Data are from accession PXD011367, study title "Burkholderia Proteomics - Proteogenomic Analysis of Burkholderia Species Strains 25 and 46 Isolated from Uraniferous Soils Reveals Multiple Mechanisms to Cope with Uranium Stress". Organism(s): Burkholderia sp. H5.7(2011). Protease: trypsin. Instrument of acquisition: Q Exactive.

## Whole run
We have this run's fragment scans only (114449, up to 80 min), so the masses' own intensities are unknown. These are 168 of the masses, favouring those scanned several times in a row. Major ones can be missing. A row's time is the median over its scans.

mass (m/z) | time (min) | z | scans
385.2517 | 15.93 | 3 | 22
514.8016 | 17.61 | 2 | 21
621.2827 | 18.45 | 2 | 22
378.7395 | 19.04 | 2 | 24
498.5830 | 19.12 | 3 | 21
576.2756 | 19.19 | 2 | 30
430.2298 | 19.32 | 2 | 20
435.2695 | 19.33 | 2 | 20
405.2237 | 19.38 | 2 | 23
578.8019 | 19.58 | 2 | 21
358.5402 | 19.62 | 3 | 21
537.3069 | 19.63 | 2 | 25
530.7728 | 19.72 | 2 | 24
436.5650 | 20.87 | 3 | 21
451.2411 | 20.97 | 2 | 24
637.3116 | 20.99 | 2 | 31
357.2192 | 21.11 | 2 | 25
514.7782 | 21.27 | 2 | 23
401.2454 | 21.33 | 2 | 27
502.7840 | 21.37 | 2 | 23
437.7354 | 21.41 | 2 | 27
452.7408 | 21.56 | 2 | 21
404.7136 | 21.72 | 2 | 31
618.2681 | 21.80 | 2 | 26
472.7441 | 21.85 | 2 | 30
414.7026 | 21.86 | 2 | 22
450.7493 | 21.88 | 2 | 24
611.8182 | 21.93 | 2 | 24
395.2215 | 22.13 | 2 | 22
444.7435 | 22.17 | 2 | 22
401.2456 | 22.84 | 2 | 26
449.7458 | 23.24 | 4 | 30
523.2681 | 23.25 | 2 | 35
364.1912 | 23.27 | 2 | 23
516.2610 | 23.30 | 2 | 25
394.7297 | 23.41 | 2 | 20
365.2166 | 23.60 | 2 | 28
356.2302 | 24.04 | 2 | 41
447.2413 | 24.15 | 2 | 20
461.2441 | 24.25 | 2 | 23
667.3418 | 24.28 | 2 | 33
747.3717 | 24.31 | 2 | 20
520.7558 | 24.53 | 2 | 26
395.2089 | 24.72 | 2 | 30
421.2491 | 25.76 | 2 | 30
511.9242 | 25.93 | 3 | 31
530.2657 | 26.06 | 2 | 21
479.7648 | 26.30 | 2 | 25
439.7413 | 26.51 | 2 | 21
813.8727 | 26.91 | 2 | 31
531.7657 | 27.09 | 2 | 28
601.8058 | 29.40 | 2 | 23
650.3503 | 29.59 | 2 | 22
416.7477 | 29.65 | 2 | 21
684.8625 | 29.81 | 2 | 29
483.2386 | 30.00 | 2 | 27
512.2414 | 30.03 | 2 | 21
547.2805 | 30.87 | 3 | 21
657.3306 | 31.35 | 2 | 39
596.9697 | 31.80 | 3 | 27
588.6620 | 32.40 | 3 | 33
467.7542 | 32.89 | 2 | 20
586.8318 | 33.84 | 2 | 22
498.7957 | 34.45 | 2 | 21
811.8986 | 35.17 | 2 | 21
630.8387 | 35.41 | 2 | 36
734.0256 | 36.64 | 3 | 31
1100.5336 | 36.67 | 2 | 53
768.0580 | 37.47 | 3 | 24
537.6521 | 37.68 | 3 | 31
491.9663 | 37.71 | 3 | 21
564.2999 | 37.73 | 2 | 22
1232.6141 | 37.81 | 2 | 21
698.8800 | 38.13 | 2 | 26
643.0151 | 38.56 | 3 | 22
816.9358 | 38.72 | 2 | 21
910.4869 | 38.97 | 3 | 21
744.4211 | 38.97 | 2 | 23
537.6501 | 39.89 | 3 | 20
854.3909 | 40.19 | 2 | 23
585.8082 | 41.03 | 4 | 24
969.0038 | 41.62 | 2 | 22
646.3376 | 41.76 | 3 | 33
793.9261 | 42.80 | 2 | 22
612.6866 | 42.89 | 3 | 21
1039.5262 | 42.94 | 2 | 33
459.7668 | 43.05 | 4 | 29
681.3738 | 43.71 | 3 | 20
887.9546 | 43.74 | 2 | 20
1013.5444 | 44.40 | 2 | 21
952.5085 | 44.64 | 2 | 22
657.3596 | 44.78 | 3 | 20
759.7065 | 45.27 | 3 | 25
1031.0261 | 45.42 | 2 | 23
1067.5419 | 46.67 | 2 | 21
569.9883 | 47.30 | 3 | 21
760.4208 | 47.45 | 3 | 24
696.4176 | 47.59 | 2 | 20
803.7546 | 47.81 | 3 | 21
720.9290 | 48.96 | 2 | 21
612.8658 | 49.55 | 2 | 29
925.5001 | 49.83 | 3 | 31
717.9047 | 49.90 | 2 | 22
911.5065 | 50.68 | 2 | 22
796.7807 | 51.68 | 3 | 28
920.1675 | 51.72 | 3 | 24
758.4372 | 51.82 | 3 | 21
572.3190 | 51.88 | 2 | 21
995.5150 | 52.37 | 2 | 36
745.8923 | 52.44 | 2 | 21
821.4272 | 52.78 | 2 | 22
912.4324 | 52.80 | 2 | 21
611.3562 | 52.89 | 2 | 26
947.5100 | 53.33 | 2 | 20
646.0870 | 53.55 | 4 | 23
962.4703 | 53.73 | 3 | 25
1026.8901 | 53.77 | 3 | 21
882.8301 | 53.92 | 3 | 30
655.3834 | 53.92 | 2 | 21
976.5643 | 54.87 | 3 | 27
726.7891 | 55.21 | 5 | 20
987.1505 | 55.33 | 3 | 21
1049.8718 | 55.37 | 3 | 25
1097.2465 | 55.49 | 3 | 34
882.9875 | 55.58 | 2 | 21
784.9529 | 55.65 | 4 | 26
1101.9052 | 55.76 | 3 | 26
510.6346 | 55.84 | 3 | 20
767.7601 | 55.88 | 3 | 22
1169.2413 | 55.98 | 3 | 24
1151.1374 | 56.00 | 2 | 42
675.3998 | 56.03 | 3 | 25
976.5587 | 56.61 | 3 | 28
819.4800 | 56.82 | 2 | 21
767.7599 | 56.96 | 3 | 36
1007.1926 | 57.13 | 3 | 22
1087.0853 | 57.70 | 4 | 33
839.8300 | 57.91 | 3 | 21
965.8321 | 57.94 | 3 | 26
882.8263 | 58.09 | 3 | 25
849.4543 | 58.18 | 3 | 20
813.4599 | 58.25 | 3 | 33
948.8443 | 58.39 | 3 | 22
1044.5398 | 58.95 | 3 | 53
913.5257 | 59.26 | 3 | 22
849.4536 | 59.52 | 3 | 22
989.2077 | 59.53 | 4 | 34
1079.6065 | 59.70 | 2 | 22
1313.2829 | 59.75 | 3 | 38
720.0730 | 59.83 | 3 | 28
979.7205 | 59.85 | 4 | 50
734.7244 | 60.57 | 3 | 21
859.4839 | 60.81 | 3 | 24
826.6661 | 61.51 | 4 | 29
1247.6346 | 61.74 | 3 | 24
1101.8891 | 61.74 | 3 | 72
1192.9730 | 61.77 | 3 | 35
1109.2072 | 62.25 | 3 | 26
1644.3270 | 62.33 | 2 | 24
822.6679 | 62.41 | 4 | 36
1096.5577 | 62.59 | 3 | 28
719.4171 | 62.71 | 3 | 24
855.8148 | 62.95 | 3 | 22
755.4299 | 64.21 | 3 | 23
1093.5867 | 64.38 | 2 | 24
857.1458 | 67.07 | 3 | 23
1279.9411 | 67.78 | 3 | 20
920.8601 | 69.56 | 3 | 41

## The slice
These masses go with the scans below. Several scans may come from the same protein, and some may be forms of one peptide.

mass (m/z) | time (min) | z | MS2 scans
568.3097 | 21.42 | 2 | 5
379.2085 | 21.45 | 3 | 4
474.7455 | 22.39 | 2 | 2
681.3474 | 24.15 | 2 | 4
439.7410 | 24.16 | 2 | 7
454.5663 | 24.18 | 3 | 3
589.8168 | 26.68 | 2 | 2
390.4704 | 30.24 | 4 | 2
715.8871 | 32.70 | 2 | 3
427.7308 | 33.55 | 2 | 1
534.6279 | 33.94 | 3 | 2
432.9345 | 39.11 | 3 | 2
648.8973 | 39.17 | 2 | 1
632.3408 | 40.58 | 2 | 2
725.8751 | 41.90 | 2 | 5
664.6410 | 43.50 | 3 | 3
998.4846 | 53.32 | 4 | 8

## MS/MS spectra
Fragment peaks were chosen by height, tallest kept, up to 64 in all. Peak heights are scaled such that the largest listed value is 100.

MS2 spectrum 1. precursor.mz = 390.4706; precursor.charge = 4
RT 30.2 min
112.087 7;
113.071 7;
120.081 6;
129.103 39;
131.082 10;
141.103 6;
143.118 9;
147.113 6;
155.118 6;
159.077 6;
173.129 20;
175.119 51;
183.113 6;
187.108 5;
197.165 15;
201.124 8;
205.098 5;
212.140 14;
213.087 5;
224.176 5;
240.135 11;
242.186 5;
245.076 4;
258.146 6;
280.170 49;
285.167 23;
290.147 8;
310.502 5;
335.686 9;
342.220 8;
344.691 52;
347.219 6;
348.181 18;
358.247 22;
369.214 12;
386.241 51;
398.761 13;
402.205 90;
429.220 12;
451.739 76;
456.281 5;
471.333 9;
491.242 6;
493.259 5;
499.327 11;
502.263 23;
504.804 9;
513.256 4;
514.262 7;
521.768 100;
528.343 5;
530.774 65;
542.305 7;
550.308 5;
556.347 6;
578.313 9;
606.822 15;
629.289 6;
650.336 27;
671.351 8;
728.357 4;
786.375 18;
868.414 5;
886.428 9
Labelled peaks:
112.087,immonium R-NH3
131.082,int(GT-CO)
159.077,int(GT)
173.129,int(IS-CO)
175.119,y1
183.113,int(IS-H2O)
201.124,int(IS)
224.176,b2-H2O
240.135,int(ISG-H2O)
242.186,b2
245.076,int(DE)
258.146,int(ISG)
280.170,y4^2
290.147,y2
335.686,y5-H2O^2
344.691,y5^2
358.247,a4
369.214,b4-NH3
386.241,b4
402.205,y6^2
429.220,y3-NH3
451.739,y7^2
471.333,a5
493.259,y8-H2O^2
499.327,b5
502.263,y8^2
514.262,int(DEIR)
521.768,y9-H2O^2
530.774,y9^2
542.305,y4-NH3
556.347,b6
578.313,y10-H2O^2
606.822,y11-H2O^2
650.336,y12-H2O^2
671.351,y5-NH3
786.375,y6-NH3
Matches:
1. KISGLGTVDEIRDR, probability 99%
Protein: a variant or close relative of Adenylate kinase (adk, A0AA88Z8J3, Burkholderia cepacia)

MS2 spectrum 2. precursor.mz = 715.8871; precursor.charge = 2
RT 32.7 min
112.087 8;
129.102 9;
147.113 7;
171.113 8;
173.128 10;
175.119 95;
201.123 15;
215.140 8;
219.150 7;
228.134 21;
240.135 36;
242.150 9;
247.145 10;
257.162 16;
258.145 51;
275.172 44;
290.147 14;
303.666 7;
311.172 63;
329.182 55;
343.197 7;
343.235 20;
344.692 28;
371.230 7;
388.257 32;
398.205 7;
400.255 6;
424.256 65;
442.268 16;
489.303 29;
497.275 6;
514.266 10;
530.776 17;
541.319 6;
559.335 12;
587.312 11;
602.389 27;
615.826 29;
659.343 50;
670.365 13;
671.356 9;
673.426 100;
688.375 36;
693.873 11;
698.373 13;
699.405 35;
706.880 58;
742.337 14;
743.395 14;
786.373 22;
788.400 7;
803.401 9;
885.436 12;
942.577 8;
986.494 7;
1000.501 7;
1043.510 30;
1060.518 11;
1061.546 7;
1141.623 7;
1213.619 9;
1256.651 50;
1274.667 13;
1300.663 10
Against scan 1, this peptide measures about 128.09 Da lighter. Recurring here: that scan's y1, y2 and y9^2. Shifted by that mass: scan 1's b4 to 258.145 (b3 here), b5 to 371.230 (b4 here).
Labelled peaks:
112.087,immonium R-NH3
171.113,int(GL)
173.128,a2
175.119,y1
201.123,b2
228.134,int(GLG)
240.135,b3-H2O
258.145,b3
290.147,y2
329.182,int(GLGT)
343.235,a4
371.230,b4
514.266,int(DEIR)
530.776,y9^2
541.319,y4-H2O
559.335,y4
587.312,y10^2
615.826,y11^2
659.343,y12^2
670.365,y5-H2O
688.375,y5
706.880,precursor-H2O^2
743.395,b8
786.373,y6-NH3
803.401,y6
885.436,y7-NH3
986.494,y8-NH3
1043.510,y9-NH3
1141.623,b11
1213.619,y11-NH3
1256.651,b12
1300.663,y12-NH3
Matches:
1. ISGLGTVDEIRDR, probability 99%
Protein: a variant or close relative of Adenylate kinase (adk, A0AA88Z8J3, Burkholderia cepacia)

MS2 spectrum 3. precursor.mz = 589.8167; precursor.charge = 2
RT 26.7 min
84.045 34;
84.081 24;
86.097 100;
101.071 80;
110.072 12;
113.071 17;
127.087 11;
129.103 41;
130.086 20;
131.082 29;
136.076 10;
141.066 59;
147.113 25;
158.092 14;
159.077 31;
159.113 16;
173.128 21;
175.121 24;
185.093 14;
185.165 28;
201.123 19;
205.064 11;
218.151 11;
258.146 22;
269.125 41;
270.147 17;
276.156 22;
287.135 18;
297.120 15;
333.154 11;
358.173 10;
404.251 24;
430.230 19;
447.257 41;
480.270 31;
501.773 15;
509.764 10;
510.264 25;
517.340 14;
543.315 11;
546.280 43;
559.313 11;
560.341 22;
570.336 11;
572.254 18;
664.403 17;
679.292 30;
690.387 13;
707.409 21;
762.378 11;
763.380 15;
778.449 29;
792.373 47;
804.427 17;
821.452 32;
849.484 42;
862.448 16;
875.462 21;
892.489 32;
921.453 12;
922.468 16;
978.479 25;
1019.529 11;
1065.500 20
Labelled peaks:
84.045,immonium E-H2O
84.081,immonium K-NH3
86.097,immonium L/I
101.071,immonium Q
129.103,y1-H2O
130.086,y1-NH3
131.082,a2
141.066,b2-H2O
147.113,y1
159.077,b2
258.146,y2-H2O
269.125,b3-H2O
276.156,y2
287.135,b3
333.154,int(ANF)
358.173,b4
430.230,y3-NH3
447.257,y3
501.773,y8-H2O^2
543.315,y4-NH3
560.341,y4
690.387,y5-NH3
707.409,y5
804.427,y6-NH3
821.452,y6
875.462,y7-NH3
892.489,y7
Matches:
1. GTQANFIK(+43.01)EK, probability 90%
Protein: Adenylate kinase (adk, A0AA88Z8J3, Burkholderia cepacia)

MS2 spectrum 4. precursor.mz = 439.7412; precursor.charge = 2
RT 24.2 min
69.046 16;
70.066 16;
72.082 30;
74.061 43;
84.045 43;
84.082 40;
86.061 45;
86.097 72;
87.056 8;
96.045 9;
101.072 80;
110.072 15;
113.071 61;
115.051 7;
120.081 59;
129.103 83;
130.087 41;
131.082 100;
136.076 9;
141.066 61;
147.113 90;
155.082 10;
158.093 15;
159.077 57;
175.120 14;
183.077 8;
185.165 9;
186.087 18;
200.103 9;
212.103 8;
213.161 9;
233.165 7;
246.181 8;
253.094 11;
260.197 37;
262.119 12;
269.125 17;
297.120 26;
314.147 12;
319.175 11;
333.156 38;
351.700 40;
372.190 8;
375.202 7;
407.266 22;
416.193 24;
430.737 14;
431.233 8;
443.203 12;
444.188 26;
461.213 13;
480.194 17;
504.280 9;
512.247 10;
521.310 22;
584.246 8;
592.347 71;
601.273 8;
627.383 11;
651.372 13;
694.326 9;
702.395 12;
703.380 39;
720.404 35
Against scan 3, the neutral mass is about 300.15 Da lighter. The peaks in common include that scan's b2 and y1. Moved by the same mass: scan 3's y4 to 260.197 (y2 here), y5 to 407.266 (y3 here), y6 to 521.310 (y4 here), y7 to 592.347 (y5 here).
Labelled peaks:
74.061,immonium T
84.045,immonium Q-NH3
84.082,immonium K-NH3
86.097,immonium L/I
87.056,immonium N
101.072,immonium Q
120.081,immonium F
129.103,y1-H2O
130.087,y1-NH3
131.082,a2
141.066,b2-H2O
147.113,y1
158.093,int(AN-CO)
159.077,b2
186.087,int(AN)
200.103,int(QA)
260.197,y2
262.119,int(NF)
269.125,b3-H2O
314.147,int(QAN)
333.156,int(ANF)
375.202,int(NFI)
407.266,y3
430.737,precursor-H2O^2
461.213,int(QANF)
504.280,y4-NH3
521.310,y4
592.347,y5
601.273,b6-H2O
703.380,y6-NH3
720.404,y6
Matches:
1. GTQANFIK, probability 99%
Protein: Adenylate kinase (adk, A0AA88Z8J3, Burkholderia cepacia)

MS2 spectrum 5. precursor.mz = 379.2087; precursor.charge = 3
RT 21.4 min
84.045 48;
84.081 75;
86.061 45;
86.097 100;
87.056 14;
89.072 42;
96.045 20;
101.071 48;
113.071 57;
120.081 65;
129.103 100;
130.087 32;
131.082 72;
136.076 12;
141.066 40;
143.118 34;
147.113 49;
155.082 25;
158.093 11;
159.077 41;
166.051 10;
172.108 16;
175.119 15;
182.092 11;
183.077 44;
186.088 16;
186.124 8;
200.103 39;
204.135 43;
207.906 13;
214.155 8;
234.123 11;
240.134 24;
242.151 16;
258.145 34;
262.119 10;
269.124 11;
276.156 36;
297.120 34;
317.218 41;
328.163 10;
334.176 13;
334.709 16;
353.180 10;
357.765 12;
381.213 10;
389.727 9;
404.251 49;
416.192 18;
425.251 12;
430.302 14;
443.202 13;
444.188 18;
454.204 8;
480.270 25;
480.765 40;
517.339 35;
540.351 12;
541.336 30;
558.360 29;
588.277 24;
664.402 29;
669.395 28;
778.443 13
Compared with scan 3, this peptide measures about 43.01 Da lighter. The peaks in common include scan 3's b2, y1 and y2. Shifted by that mass: scan 3's y3 to 404.251, y4 to 517.339, y5 to 664.402, y6 to 778.443.
Labelled peaks:
84.045,immonium E-H2O
84.081,immonium K-NH3
86.097,immonium L/I
87.056,immonium N
101.071,immonium Q
120.081,immonium F
129.103,y1-H2O
130.087,y1-NH3
131.082,a2
141.066,b2-H2O
147.113,y1
159.077,b2
258.145,y2-H2O
269.124,b3-H2O
276.156,y2
381.213,y6-NH3^2
389.727,y6^2
404.251,y3
425.251,y7^2
454.204,b5-H2O
480.270,y8-H2O^2
480.765,y8-NH3^2
517.339,y4
664.402,y5
778.443,y6
Matches:
1. GTQANFIKEK, probability 99%
Protein: Adenylate kinase (adk, A0AA88Z8J3, Burkholderia cepacia)

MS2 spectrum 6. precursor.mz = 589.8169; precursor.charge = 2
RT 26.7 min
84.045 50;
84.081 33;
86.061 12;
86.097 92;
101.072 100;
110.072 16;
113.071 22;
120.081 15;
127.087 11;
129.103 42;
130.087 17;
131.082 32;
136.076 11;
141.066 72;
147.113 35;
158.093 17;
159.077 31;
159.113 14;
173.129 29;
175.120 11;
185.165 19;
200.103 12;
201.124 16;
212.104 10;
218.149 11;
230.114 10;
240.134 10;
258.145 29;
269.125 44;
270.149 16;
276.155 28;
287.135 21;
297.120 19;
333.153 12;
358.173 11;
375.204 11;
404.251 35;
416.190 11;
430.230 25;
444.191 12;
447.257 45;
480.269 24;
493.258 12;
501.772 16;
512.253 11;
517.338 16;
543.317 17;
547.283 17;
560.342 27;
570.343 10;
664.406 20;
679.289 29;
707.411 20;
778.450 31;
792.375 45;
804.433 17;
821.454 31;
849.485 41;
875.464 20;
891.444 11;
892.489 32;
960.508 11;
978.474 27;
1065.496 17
Same precursor as scan 3 and at about the same time. The peaks in common include that scan's b4, y1, y2, y3, y4, y5, y6 and y7.
Labelled peaks:
84.045,immonium E-H2O
84.081,immonium K-NH3
86.097,immonium L/I
101.072,immonium Q
120.081,immonium F
129.103,y1-H2O
130.087,y1-NH3
131.082,a2
141.066,b2-H2O
147.113,y1
159.077,b2
200.103,int(QA)
212.104,int(TQ-H2O)
230.114,int(TQ)
258.145,y2-H2O
269.125,b3-H2O
276.155,y2
287.135,b3
358.173,b4
375.204,int(NFI)
430.230,y3-NH3
447.257,y3
501.772,y8-H2O^2
543.317,y4-NH3
560.342,y4
707.411,y5
804.433,y6-NH3
821.454,y6
875.464,y7-NH3
892.489,y7
Matches:
1. GTQANFIK(+43.01)EK, probability 90%
Protein: Adenylate kinase (adk, A0AA88Z8J3, Burkholderia cepacia)

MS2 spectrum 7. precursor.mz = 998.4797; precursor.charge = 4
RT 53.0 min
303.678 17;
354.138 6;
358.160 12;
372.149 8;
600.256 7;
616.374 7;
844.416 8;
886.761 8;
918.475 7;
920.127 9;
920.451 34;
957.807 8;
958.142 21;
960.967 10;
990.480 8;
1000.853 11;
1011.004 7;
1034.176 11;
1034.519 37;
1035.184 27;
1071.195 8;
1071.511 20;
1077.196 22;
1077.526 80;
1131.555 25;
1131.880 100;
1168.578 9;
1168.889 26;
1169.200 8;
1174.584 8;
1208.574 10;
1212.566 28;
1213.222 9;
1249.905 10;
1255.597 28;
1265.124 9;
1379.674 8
Labelled peaks: no ion series assigned
Matches: unassigned

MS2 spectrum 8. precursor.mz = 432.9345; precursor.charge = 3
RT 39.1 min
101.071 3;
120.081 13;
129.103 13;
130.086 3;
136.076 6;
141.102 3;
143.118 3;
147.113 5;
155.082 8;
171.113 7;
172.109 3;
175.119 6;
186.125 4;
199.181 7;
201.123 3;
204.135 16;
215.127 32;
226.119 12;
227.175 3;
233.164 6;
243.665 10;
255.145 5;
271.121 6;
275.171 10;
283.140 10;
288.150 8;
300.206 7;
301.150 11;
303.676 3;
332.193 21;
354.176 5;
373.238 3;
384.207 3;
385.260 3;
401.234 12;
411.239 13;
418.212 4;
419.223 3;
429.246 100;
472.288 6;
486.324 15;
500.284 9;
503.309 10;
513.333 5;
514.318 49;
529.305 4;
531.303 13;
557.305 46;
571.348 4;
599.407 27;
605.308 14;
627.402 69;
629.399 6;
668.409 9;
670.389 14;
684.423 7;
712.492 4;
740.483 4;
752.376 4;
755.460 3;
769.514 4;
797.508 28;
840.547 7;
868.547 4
Labelled peaks:
129.103,y1-H2O
130.086,y1-NH3
143.118,int(LG-CO)
147.113,y1
155.082,int(PG)
171.113,int(LG)
186.125,y2-H2O
199.181,int(LI-CO)
201.123,b3^2
204.135,y2
215.127,y5^2
226.119,int(GAP)
227.175,int(LI)
271.121,b2-NH3
275.171,y3
283.140,int(GAPG)
288.150,b2
332.193,y4
373.238,a3
384.207,b3-NH3
401.234,b3
429.246,y5
486.324,a4
500.284,y6
514.318,b4
557.305,y7
599.407,a5
627.402,b5
670.389,y8
712.492,a6
740.483,b6
769.514,a7
797.508,b7
840.547,a8
868.547,b8
Matches:
1. MRLILLGAPGAGK, probability 99%
Protein: Adenylate kinase (adk, A0AA88Z8J3, Burkholderia cepacia)

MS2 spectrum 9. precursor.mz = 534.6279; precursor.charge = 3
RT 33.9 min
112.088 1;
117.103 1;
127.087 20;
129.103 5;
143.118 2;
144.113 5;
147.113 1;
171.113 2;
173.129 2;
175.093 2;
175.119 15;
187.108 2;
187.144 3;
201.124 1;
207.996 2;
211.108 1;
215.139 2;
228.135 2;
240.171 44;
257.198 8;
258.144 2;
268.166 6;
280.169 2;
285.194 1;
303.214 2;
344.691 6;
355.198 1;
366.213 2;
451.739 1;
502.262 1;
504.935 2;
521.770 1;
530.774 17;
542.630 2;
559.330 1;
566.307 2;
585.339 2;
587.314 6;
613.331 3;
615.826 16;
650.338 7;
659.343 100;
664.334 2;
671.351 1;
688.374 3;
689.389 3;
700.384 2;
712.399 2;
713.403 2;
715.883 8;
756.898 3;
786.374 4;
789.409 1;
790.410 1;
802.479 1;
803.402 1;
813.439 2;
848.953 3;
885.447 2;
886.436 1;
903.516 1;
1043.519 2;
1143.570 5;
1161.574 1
Against scan 1, the neutral mass is about 43.01 Da heavier. The peaks in common include scan 1's y1, y4^2, y5^2, y7^2, y8^2 and y9^2. Moved by the same mass: scan 1's b2 to 285.194.
Labelled peaks:
112.088,immonium R-NH3
143.118,int(GL-CO)
144.113,a1
171.113,int(GL)
173.129,int(IS-CO)
175.119,y1
201.124,int(IS)
228.135,int(GLG)
257.198,a2
258.144,int(ISG)
268.166,b2-NH3
280.169,y4^2
285.194,b2
344.691,y5^2
355.198,b3-NH3
451.739,y7^2
502.262,y8^2
521.770,y9-H2O^2
530.774,y9^2
559.330,y4
587.314,y10^2
615.826,y11^2
650.338,y12-H2O^2
659.343,y12^2
671.351,y5-NH3
688.374,y5
715.883,y13^2
786.374,y6-NH3
803.402,y6
885.447,y7-NH3
Matches:
1. K(+43.01)ISGLGTVDEIRDR, probability 60%
2. (+43.01)-KISGLGTVDEIRDR, probability 25%
The site of the modification is ambiguous.
Protein: a variant or close relative of Adenylate kinase (adk, A0AA88Z8J3, Burkholderia cepacia)

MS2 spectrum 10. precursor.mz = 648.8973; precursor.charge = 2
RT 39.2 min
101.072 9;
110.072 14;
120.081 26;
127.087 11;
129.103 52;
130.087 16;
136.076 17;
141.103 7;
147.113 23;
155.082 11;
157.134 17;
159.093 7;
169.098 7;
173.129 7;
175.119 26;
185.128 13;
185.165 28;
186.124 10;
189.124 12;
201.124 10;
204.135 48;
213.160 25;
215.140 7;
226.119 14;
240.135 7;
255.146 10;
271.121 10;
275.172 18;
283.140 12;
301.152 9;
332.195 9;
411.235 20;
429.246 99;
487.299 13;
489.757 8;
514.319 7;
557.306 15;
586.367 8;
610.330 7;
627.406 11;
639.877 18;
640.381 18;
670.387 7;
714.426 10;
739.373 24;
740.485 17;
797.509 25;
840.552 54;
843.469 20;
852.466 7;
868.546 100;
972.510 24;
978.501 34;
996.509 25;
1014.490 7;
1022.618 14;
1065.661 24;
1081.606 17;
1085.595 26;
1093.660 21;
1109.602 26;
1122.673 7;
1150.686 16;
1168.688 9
Same neutral mass as scan 8, at another charge and at about the same time. The peaks in common include that scan's b8, y1, y2, y3, y4, y5, y7 and y8.
Labelled peaks:
127.087,int(PG-CO)
129.103,y1-H2O
130.087,y1-NH3
141.103,int(AP-CO)
147.113,y1
155.082,int(PG)
169.098,int(AP)
186.124,y2-H2O
204.135,y2
226.119,int(GAP)
271.121,b2-NH3
275.172,y3
283.140,int(GAPG)
332.195,y4
429.246,y5
514.319,b4
557.306,y7
627.406,b5
640.381,precursor-NH3^2
670.387,y8
740.485,b6
797.509,b7
840.552,a8
868.546,b8
1022.618,b10
1065.661,a11
1093.660,b11
1150.686,b12
Matches:
1. MRLILLGAPGAGK, probability 99%
Protein: Adenylate kinase (adk, A0AA88Z8J3, Burkholderia cepacia)

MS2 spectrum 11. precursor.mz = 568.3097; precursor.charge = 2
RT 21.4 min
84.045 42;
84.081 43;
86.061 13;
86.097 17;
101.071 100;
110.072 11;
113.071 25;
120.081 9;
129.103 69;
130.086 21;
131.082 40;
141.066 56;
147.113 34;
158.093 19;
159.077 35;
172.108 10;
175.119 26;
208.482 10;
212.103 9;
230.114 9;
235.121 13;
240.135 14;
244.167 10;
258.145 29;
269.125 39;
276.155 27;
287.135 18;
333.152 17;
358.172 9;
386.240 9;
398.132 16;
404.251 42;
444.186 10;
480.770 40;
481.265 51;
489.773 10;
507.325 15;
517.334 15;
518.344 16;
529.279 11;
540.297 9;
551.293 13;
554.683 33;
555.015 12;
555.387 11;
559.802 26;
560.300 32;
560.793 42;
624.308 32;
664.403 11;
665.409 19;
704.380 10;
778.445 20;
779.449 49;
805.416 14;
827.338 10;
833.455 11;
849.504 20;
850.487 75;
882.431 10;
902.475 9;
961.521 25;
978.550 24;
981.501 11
Same neutral mass as scan 5, in a different charge state and at about the same time. The peaks in common include that scan's b2, y1, y2, y3, y4, y5 and y6.
Labelled peaks:
84.045,immonium E-H2O
84.081,immonium K-NH3
86.097,immonium L/I
101.071,immonium Q
120.081,immonium F
129.103,y1-H2O
130.086,y1-NH3
131.082,a2
141.066,b2-H2O
147.113,y1
159.077,b2
258.145,y2-H2O
269.125,b3-H2O
276.155,y2
287.135,b3
358.172,b4
386.240,y3-H2O
404.251,y3
517.334,y4
664.403,y5
778.445,y6
Matches:
1. GTQANFIKEK, probability 99%
Protein: Adenylate kinase (adk, A0AA88Z8J3, Burkholderia cepacia)

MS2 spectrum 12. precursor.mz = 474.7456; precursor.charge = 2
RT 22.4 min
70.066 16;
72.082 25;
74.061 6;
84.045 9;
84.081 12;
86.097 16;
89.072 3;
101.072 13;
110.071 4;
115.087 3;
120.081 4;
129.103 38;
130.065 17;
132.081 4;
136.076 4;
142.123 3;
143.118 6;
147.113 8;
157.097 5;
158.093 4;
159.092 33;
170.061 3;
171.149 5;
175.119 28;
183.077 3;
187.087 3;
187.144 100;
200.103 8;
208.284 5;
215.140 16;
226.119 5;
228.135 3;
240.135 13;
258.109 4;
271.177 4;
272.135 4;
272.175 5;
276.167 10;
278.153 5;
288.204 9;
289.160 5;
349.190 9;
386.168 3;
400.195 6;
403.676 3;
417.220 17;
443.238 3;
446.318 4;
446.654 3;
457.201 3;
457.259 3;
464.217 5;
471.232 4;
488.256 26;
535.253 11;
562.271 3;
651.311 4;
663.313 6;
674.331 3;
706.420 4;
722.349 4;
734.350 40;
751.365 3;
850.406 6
Labelled peaks:
74.061,a1
84.045,immonium Q-NH3
84.081,immonium K-NH3
86.097,immonium L/I
101.072,immonium Q
129.103,y1-H2O
147.113,y1
187.144,a2
215.140,b2
258.109,int(ADA)
278.153,y2
349.190,y3
386.168,int(AQAD)
464.217,y4
535.253,y5
663.313,y6
734.350,y7
Matches:
1. TIAQADAMK, probability 99%
Protein: Adenylate kinase (adk, A0AA88Z8J3, Burkholderia cepacia)

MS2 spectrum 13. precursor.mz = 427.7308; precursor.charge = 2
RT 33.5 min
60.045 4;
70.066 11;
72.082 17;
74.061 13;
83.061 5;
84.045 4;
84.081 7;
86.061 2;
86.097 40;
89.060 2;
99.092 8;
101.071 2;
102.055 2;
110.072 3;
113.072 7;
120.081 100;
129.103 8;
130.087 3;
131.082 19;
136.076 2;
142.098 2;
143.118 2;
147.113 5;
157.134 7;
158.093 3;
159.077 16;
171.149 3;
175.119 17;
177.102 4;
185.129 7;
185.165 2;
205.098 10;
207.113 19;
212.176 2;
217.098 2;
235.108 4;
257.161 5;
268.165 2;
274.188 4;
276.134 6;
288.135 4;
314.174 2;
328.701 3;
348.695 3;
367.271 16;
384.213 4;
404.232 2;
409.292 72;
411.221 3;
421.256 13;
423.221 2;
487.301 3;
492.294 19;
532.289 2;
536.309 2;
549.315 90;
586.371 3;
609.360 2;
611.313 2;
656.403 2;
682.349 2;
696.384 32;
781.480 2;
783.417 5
Labelled peaks:
60.045,immonium S
72.082,immonium V
120.081,immonium F
131.082,a2
158.093,y1-NH3
159.077,b2
175.119,y1
177.102,int(FG-CO)
205.098,int(FG)
207.113,int(SF-CO)
217.098,int(SF-H2O)
235.108,int(SF)
257.161,y2-NH3
274.188,y2
276.134,int(FGA)
288.135,b3-H2O
348.695,y6^2
404.232,y3-NH3
421.256,y3
492.294,y4
532.289,y5-NH3
549.315,y5
696.384,y6
783.417,y7
Matches:
1. ASFGAFVR, probability 99%
Protein: Ribosome maturation factor RimM (rimM, A0A1B4PQ64, Burkholderia cepacia)

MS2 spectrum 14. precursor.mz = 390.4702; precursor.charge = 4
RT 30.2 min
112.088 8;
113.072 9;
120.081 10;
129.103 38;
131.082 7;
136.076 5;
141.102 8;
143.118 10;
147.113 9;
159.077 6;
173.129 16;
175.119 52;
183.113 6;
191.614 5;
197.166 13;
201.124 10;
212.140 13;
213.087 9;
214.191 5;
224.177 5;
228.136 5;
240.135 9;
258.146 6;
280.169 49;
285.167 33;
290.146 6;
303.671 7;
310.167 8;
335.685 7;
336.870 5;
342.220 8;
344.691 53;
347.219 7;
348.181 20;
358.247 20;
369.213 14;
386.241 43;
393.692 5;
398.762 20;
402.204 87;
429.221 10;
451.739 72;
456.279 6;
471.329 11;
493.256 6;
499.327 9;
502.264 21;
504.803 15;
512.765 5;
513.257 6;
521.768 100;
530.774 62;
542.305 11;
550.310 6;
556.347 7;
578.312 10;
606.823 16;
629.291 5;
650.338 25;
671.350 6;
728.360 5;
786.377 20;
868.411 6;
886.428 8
Same precursor as scan 1 and at about the same time. Recurring here: that scan's y1, y2, y4^2, y5^2, y6^2, y7^2, y8^2 and y9^2.
Labelled peaks:
112.088,immonium R-NH3
131.082,int(GT-CO)
159.077,int(GT)
173.129,int(IS-CO)
175.119,y1
183.113,int(IS-H2O)
201.124,int(IS)
214.191,a2
224.177,b2-H2O
228.136,int(GLG)
240.135,int(ISG-H2O)
258.146,int(ISG)
280.169,y4^2
290.146,y2
335.685,y5-H2O^2
344.691,y5^2
358.247,a4
369.213,b4-NH3
386.241,b4
393.692,y6-NH3^2
402.204,y6^2
429.221,y3-NH3
451.739,y7^2
471.329,a5
493.256,y8-H2O^2
499.327,b5
502.264,y8^2
521.768,y9-H2O^2
530.774,y9^2
542.305,y4-NH3
556.347,b6
578.312,y10-H2O^2
606.823,y11-H2O^2
650.338,y12-H2O^2
671.350,y5-NH3
786.377,y6-NH3
Matches:
1. KISGLGTVDEIRDR, probability 99%
Protein: a variant or close relative of Adenylate kinase (adk, A0AA88Z8J3, Burkholderia cepacia)

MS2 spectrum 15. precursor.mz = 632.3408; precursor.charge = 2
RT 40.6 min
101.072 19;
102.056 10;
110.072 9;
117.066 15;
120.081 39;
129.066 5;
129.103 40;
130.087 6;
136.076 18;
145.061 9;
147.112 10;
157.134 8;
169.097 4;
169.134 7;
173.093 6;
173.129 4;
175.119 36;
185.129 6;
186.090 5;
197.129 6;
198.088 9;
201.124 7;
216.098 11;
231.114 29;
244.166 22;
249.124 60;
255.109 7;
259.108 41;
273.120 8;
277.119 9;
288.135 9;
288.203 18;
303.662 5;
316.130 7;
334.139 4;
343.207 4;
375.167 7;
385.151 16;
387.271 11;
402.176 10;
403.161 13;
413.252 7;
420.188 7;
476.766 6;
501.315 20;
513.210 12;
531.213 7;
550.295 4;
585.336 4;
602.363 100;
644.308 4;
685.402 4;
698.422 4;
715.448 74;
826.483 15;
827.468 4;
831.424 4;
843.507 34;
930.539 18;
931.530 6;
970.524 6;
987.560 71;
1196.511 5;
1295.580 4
Labelled peaks:
101.072,immonium Q
102.056,a1
117.066,int(GS-CO)
120.081,immonium F
145.061,int(GS)
175.119,y1
198.088,int(SQ-H2O)
216.098,int(SQ)
249.124,a2
255.109,int(GSQ-H2O)
259.108,b2-H2O
273.120,int(GSQ)
277.119,b2
288.203,y2
316.130,b3-H2O
334.139,b3
387.271,y3
403.161,b4-H2O
413.252,y7-H2O^2
420.188,int(FGSQ)
501.315,y4
585.336,y5-NH3
602.363,y5
644.308,b6-H2O
698.422,y6-NH3
715.448,y6
826.483,y7-NH3
843.507,y7
930.539,y8
987.560,y9
Matches:
1. EFGSQITNVLR, probability 99%
Protein: Methyltransferase domain protein (DM43_6224, A0AA89CGT1, Burkholderia cepacia)

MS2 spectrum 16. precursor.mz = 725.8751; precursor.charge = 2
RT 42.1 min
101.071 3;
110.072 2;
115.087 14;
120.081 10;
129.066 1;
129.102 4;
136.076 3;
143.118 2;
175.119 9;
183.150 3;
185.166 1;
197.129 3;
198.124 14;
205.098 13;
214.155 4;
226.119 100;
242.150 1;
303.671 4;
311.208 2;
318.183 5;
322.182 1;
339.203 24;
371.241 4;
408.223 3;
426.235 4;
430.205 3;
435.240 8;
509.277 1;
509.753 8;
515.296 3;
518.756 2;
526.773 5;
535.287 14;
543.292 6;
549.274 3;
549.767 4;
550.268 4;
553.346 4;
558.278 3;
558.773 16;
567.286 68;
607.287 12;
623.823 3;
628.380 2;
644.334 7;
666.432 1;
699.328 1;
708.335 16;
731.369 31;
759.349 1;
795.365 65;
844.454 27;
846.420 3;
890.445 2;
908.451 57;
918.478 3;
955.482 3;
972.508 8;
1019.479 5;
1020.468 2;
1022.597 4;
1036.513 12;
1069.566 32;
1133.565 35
Labelled peaks:
101.071,immonium Q
120.081,immonium F
175.119,y1
198.124,int(PQ-CO)
205.098,b2
214.155,int(QI-CO)
226.119,int(PQ)
242.150,int(QI)
318.183,b3
339.203,int(IPQ)
371.241,y3-CH4SO
426.235,int(PQIS)
435.240,y3
509.753,y9-H2O^2
515.296,a5
518.756,y9^2
535.287,y10-CH4SO^2
543.292,b5
550.268,y4
558.278,y10-H2O^2
558.773,y10-NH3^2
567.286,y10^2
607.287,y5
623.823,y11^2
644.334,y6-CH4SO
708.335,y6
731.369,y7-CH4SO
795.365,y7
844.454,b8
890.445,y8-H2O
908.451,y8
972.508,y9-CH4SO
1019.479,y9-NH3
1036.513,y9
1069.566,y10-CH4SO
1133.565,y10
Matches:
1. FGIPQISTGDM(+15.99)LR, probability 99%
Protein: Adenylate kinase (adk, A0AA88Z8J3, Burkholderia cepacia)

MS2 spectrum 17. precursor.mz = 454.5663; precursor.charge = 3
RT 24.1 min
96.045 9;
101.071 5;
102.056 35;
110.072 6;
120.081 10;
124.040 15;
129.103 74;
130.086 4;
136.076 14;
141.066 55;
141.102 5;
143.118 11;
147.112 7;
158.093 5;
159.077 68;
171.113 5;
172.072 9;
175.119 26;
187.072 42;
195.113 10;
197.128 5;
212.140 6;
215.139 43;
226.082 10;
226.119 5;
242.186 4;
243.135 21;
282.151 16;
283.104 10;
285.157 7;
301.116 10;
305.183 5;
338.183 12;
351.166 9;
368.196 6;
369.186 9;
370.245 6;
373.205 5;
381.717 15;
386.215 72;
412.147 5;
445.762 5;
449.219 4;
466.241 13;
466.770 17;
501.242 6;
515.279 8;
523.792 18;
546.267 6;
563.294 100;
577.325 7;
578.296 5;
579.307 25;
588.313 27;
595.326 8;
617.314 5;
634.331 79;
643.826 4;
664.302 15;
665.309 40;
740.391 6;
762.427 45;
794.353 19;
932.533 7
Labelled peaks:
101.071,immonium Q
102.056,immonium E
136.076,immonium Y
143.118,int(GL-CO)
158.093,y1-NH3
159.077,a2
171.113,int(GL)
172.072,int(NG)
175.119,y1
187.072,b2
226.119,int(PQ)
242.186,int(LK)
282.151,y4^2
283.104,int(ENG-H2O)
285.157,int(NGL)
301.116,int(ENG)
338.183,y2
370.245,int(GLKA)
373.205,y6-NH3^2
381.717,y6^2
412.147,b4-H2O
449.219,y3-NH3
466.241,y3
466.770,y8^2
515.279,y9-NH3^2
523.792,y9^2
546.267,y4-NH3
563.294,y4
579.307,y10-H2O^2
588.313,y10^2
634.331,y5
643.826,y11-H2O^2
762.427,y6
932.533,y8
Matches:
1. GEENGLKAPQYR, probability 99%
Protein: Adenylate kinase (adk, A0AA88Z8J3, Burkholderia cepacia)

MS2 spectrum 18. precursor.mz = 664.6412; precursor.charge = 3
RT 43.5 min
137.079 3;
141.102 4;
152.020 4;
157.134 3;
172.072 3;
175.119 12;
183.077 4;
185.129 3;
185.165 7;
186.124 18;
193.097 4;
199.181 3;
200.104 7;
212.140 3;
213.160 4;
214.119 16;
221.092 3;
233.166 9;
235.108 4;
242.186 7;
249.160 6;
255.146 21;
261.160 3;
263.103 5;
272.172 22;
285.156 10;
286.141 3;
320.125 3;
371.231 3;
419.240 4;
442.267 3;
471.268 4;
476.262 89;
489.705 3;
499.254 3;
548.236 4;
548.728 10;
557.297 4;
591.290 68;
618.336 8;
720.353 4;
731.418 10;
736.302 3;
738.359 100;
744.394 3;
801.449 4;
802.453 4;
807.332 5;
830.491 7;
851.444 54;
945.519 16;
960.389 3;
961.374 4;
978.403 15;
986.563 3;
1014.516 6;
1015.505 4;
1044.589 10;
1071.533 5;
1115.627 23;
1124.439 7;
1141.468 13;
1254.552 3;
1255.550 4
Labelled peaks:
175.119,y1
193.097,int(GY-CO)
221.092,int(GY)
233.166,int(LF-CO)
235.108,int(FD-CO)
242.186,b2
255.146,y2-NH3
261.160,int(LF)
263.103,int(FD)
272.172,y2
320.125,int(FDG)
371.231,b3
419.240,y3
476.262,y4
591.290,y5
720.353,y6-H2O
738.359,y6
851.444,y7
1014.516,y8
1071.533,y9
Matches:
1. LKESDC(+57.02)AN(+0.98)GYLFDGFPR at M+2, probability 90%
Protein: Adenylate kinase (adk, A0AA88Z8J3, Burkholderia cepacia)

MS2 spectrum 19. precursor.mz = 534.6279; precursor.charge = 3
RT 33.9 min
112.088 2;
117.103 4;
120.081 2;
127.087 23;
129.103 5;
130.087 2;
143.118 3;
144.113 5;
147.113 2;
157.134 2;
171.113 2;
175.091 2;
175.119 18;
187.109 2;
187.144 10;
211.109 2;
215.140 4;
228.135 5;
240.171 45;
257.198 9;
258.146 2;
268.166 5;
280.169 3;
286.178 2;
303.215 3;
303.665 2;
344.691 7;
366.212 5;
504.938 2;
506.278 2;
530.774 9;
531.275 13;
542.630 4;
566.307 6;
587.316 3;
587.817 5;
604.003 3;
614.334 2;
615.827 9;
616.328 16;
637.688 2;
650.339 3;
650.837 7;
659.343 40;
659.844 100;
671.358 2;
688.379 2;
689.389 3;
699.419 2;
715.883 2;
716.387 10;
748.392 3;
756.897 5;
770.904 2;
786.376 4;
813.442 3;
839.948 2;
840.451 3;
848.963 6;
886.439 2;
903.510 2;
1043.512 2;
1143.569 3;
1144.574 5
Relative to scan 1, this peptide measures about 43.01 Da heavier. The peaks in common include that scan's y1, y4^2, y5^2 and y9^2.
Labelled peaks:
112.088,immonium R-NH3
144.113,a1
175.119,y1
228.135,int(GLG)
257.198,a2
258.146,int(ISG)
268.166,b2-NH3
280.169,y4^2
344.691,y5^2
530.774,y9^2
587.316,y10^2
615.827,y11^2
650.339,y12-H2O^2
659.343,y12^2
688.379,y5
715.883,y13^2
786.376,y6-NH3
1043.512,y9-NH3
Matches:
1. K(+43.01)ISGLGTVDEIRDR, probability 85%
2. none of these, probability 15%
Protein: a variant or close relative of Adenylate kinase (adk, A0AA88Z8J3, Burkholderia cepacia)

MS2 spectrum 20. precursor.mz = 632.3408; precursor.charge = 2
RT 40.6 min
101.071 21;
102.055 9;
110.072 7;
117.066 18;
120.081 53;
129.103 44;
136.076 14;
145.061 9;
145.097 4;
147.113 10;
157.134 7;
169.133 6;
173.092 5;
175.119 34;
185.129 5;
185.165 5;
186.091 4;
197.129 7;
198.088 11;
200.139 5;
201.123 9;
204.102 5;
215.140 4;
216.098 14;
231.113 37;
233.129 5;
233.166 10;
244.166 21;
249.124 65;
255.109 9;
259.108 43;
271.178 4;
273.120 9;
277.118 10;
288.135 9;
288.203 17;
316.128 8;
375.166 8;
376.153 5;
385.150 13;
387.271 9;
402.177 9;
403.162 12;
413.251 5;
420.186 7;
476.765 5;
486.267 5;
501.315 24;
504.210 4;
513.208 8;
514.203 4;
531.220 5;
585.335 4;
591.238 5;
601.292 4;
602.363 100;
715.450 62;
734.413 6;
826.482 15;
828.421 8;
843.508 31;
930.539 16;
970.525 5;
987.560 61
Same precursor as scan 15 and at about the same time. The peaks in common include scan 15's y2, y3, y4, y5, y6, y7, y8 and y9.
Labelled peaks:
101.071,immonium Q
102.055,a1
117.066,int(GS-CO)
120.081,immonium F
145.061,int(GS)
175.119,y1
197.129,int(IT-H2O)
198.088,int(SQ-H2O)
215.140,int(IT)
216.098,int(SQ)
249.124,a2
255.109,int(GSQ-H2O)
259.108,b2-H2O
271.178,y2-NH3
273.120,int(GSQ)
277.118,b2
288.203,y2
316.128,b3-H2O
387.271,y3
403.162,b4-H2O
413.251,y7-H2O^2
420.186,int(FGSQ)
501.315,y4
531.220,b5-H2O
585.335,y5-NH3
602.363,y5
715.450,y6
826.482,y7-NH3
843.508,y7
930.539,y8
970.525,y9-NH3
987.560,y9
Matches:
1. EFGSQITNVLR, probability 99%
Protein: Methyltransferase domain protein (DM43_6224, A0AA89CGT1, Burkholderia cepacia)

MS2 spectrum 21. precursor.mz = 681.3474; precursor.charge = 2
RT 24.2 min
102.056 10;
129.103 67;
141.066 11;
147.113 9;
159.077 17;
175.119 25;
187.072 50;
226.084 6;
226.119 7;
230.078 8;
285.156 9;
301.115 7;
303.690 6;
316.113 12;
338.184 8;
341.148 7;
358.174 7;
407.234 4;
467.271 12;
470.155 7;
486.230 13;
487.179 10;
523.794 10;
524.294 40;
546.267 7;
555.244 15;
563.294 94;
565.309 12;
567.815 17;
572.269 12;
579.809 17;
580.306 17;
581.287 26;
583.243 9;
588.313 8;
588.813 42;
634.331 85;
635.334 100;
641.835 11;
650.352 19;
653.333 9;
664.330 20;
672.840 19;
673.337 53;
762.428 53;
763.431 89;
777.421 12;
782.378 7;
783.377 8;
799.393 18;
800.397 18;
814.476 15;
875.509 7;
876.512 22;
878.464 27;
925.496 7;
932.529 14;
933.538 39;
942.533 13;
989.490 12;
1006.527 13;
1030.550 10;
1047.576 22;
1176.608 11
The same neutral mass as scan 17, at another charge and at about the same time. Shared peaks include that scan's y1, y2, y4, y5, y6, y8, y9^2 and y10^2.
Labelled peaks:
102.056,immonium E
159.077,a2
175.119,y1
187.072,b2
285.156,int(NGL)
301.115,int(ENG)
316.113,b3
338.184,y2
470.155,b5-NH3
487.179,b5
523.794,y9^2
546.267,y4-NH3
563.294,y4
583.243,b6-NH3
588.313,y10^2
634.331,y5
672.840,precursor-NH3^2
762.428,y6
782.378,b8-NH3
799.393,b8
800.397,b8 13C
875.509,y7
932.529,y8
Matches:
1. GEENGLKAPQYR, probability 99%
Protein: Adenylate kinase (adk, A0AA88Z8J3, Burkholderia cepacia)

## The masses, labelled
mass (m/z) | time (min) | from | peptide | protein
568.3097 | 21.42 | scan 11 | GTQANFIKEK | adk
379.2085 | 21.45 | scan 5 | GTQANFIKEK | adk
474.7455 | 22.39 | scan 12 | TIAQADAMK | adk
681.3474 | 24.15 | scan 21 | GEENGLKAPQYR | adk
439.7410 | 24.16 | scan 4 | GTQANFIK | adk
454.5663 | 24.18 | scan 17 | GEENGLKAPQYR | adk
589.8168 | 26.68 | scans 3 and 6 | GTQANFIK(+43.01)EK | adk
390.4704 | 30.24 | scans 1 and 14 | KISGLGTVDEIRDR | a variant or close relative of adk
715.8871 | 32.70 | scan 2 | ISGLGTVDEIRDR | a variant or close relative of adk
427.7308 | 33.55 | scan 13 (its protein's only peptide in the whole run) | ASFGAFVR | rimM (rests on one peptide)
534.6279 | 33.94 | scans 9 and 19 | K(+43.01)ISGLGTVDEIRDR | a variant or close relative of adk
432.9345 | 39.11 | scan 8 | MRLILLGAPGAGK | adk
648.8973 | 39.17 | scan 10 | MRLILLGAPGAGK | adk
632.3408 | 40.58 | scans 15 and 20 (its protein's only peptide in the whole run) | EFGSQITNVLR | Methyltransferase domain protein (A0AA89CGT1) (rests on one peptide)
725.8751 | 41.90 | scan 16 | FGIPQISTGDM(+15.99)LR | adk
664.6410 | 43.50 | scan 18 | LKESDC(+57.02)AN(+0.98)GYLFDGFPR at M+2 | adk
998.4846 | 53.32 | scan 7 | no label | -

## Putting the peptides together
- Scans 1, 2, 3, 4, 5, 6, 8, 9, 10, 11, 12, 14, 16, 17, 18, 19 and 21: 9 peptides of Adenylate kinase (adk, A0AA88Z8J3, Burkholderia cepacia) or of its close relatives.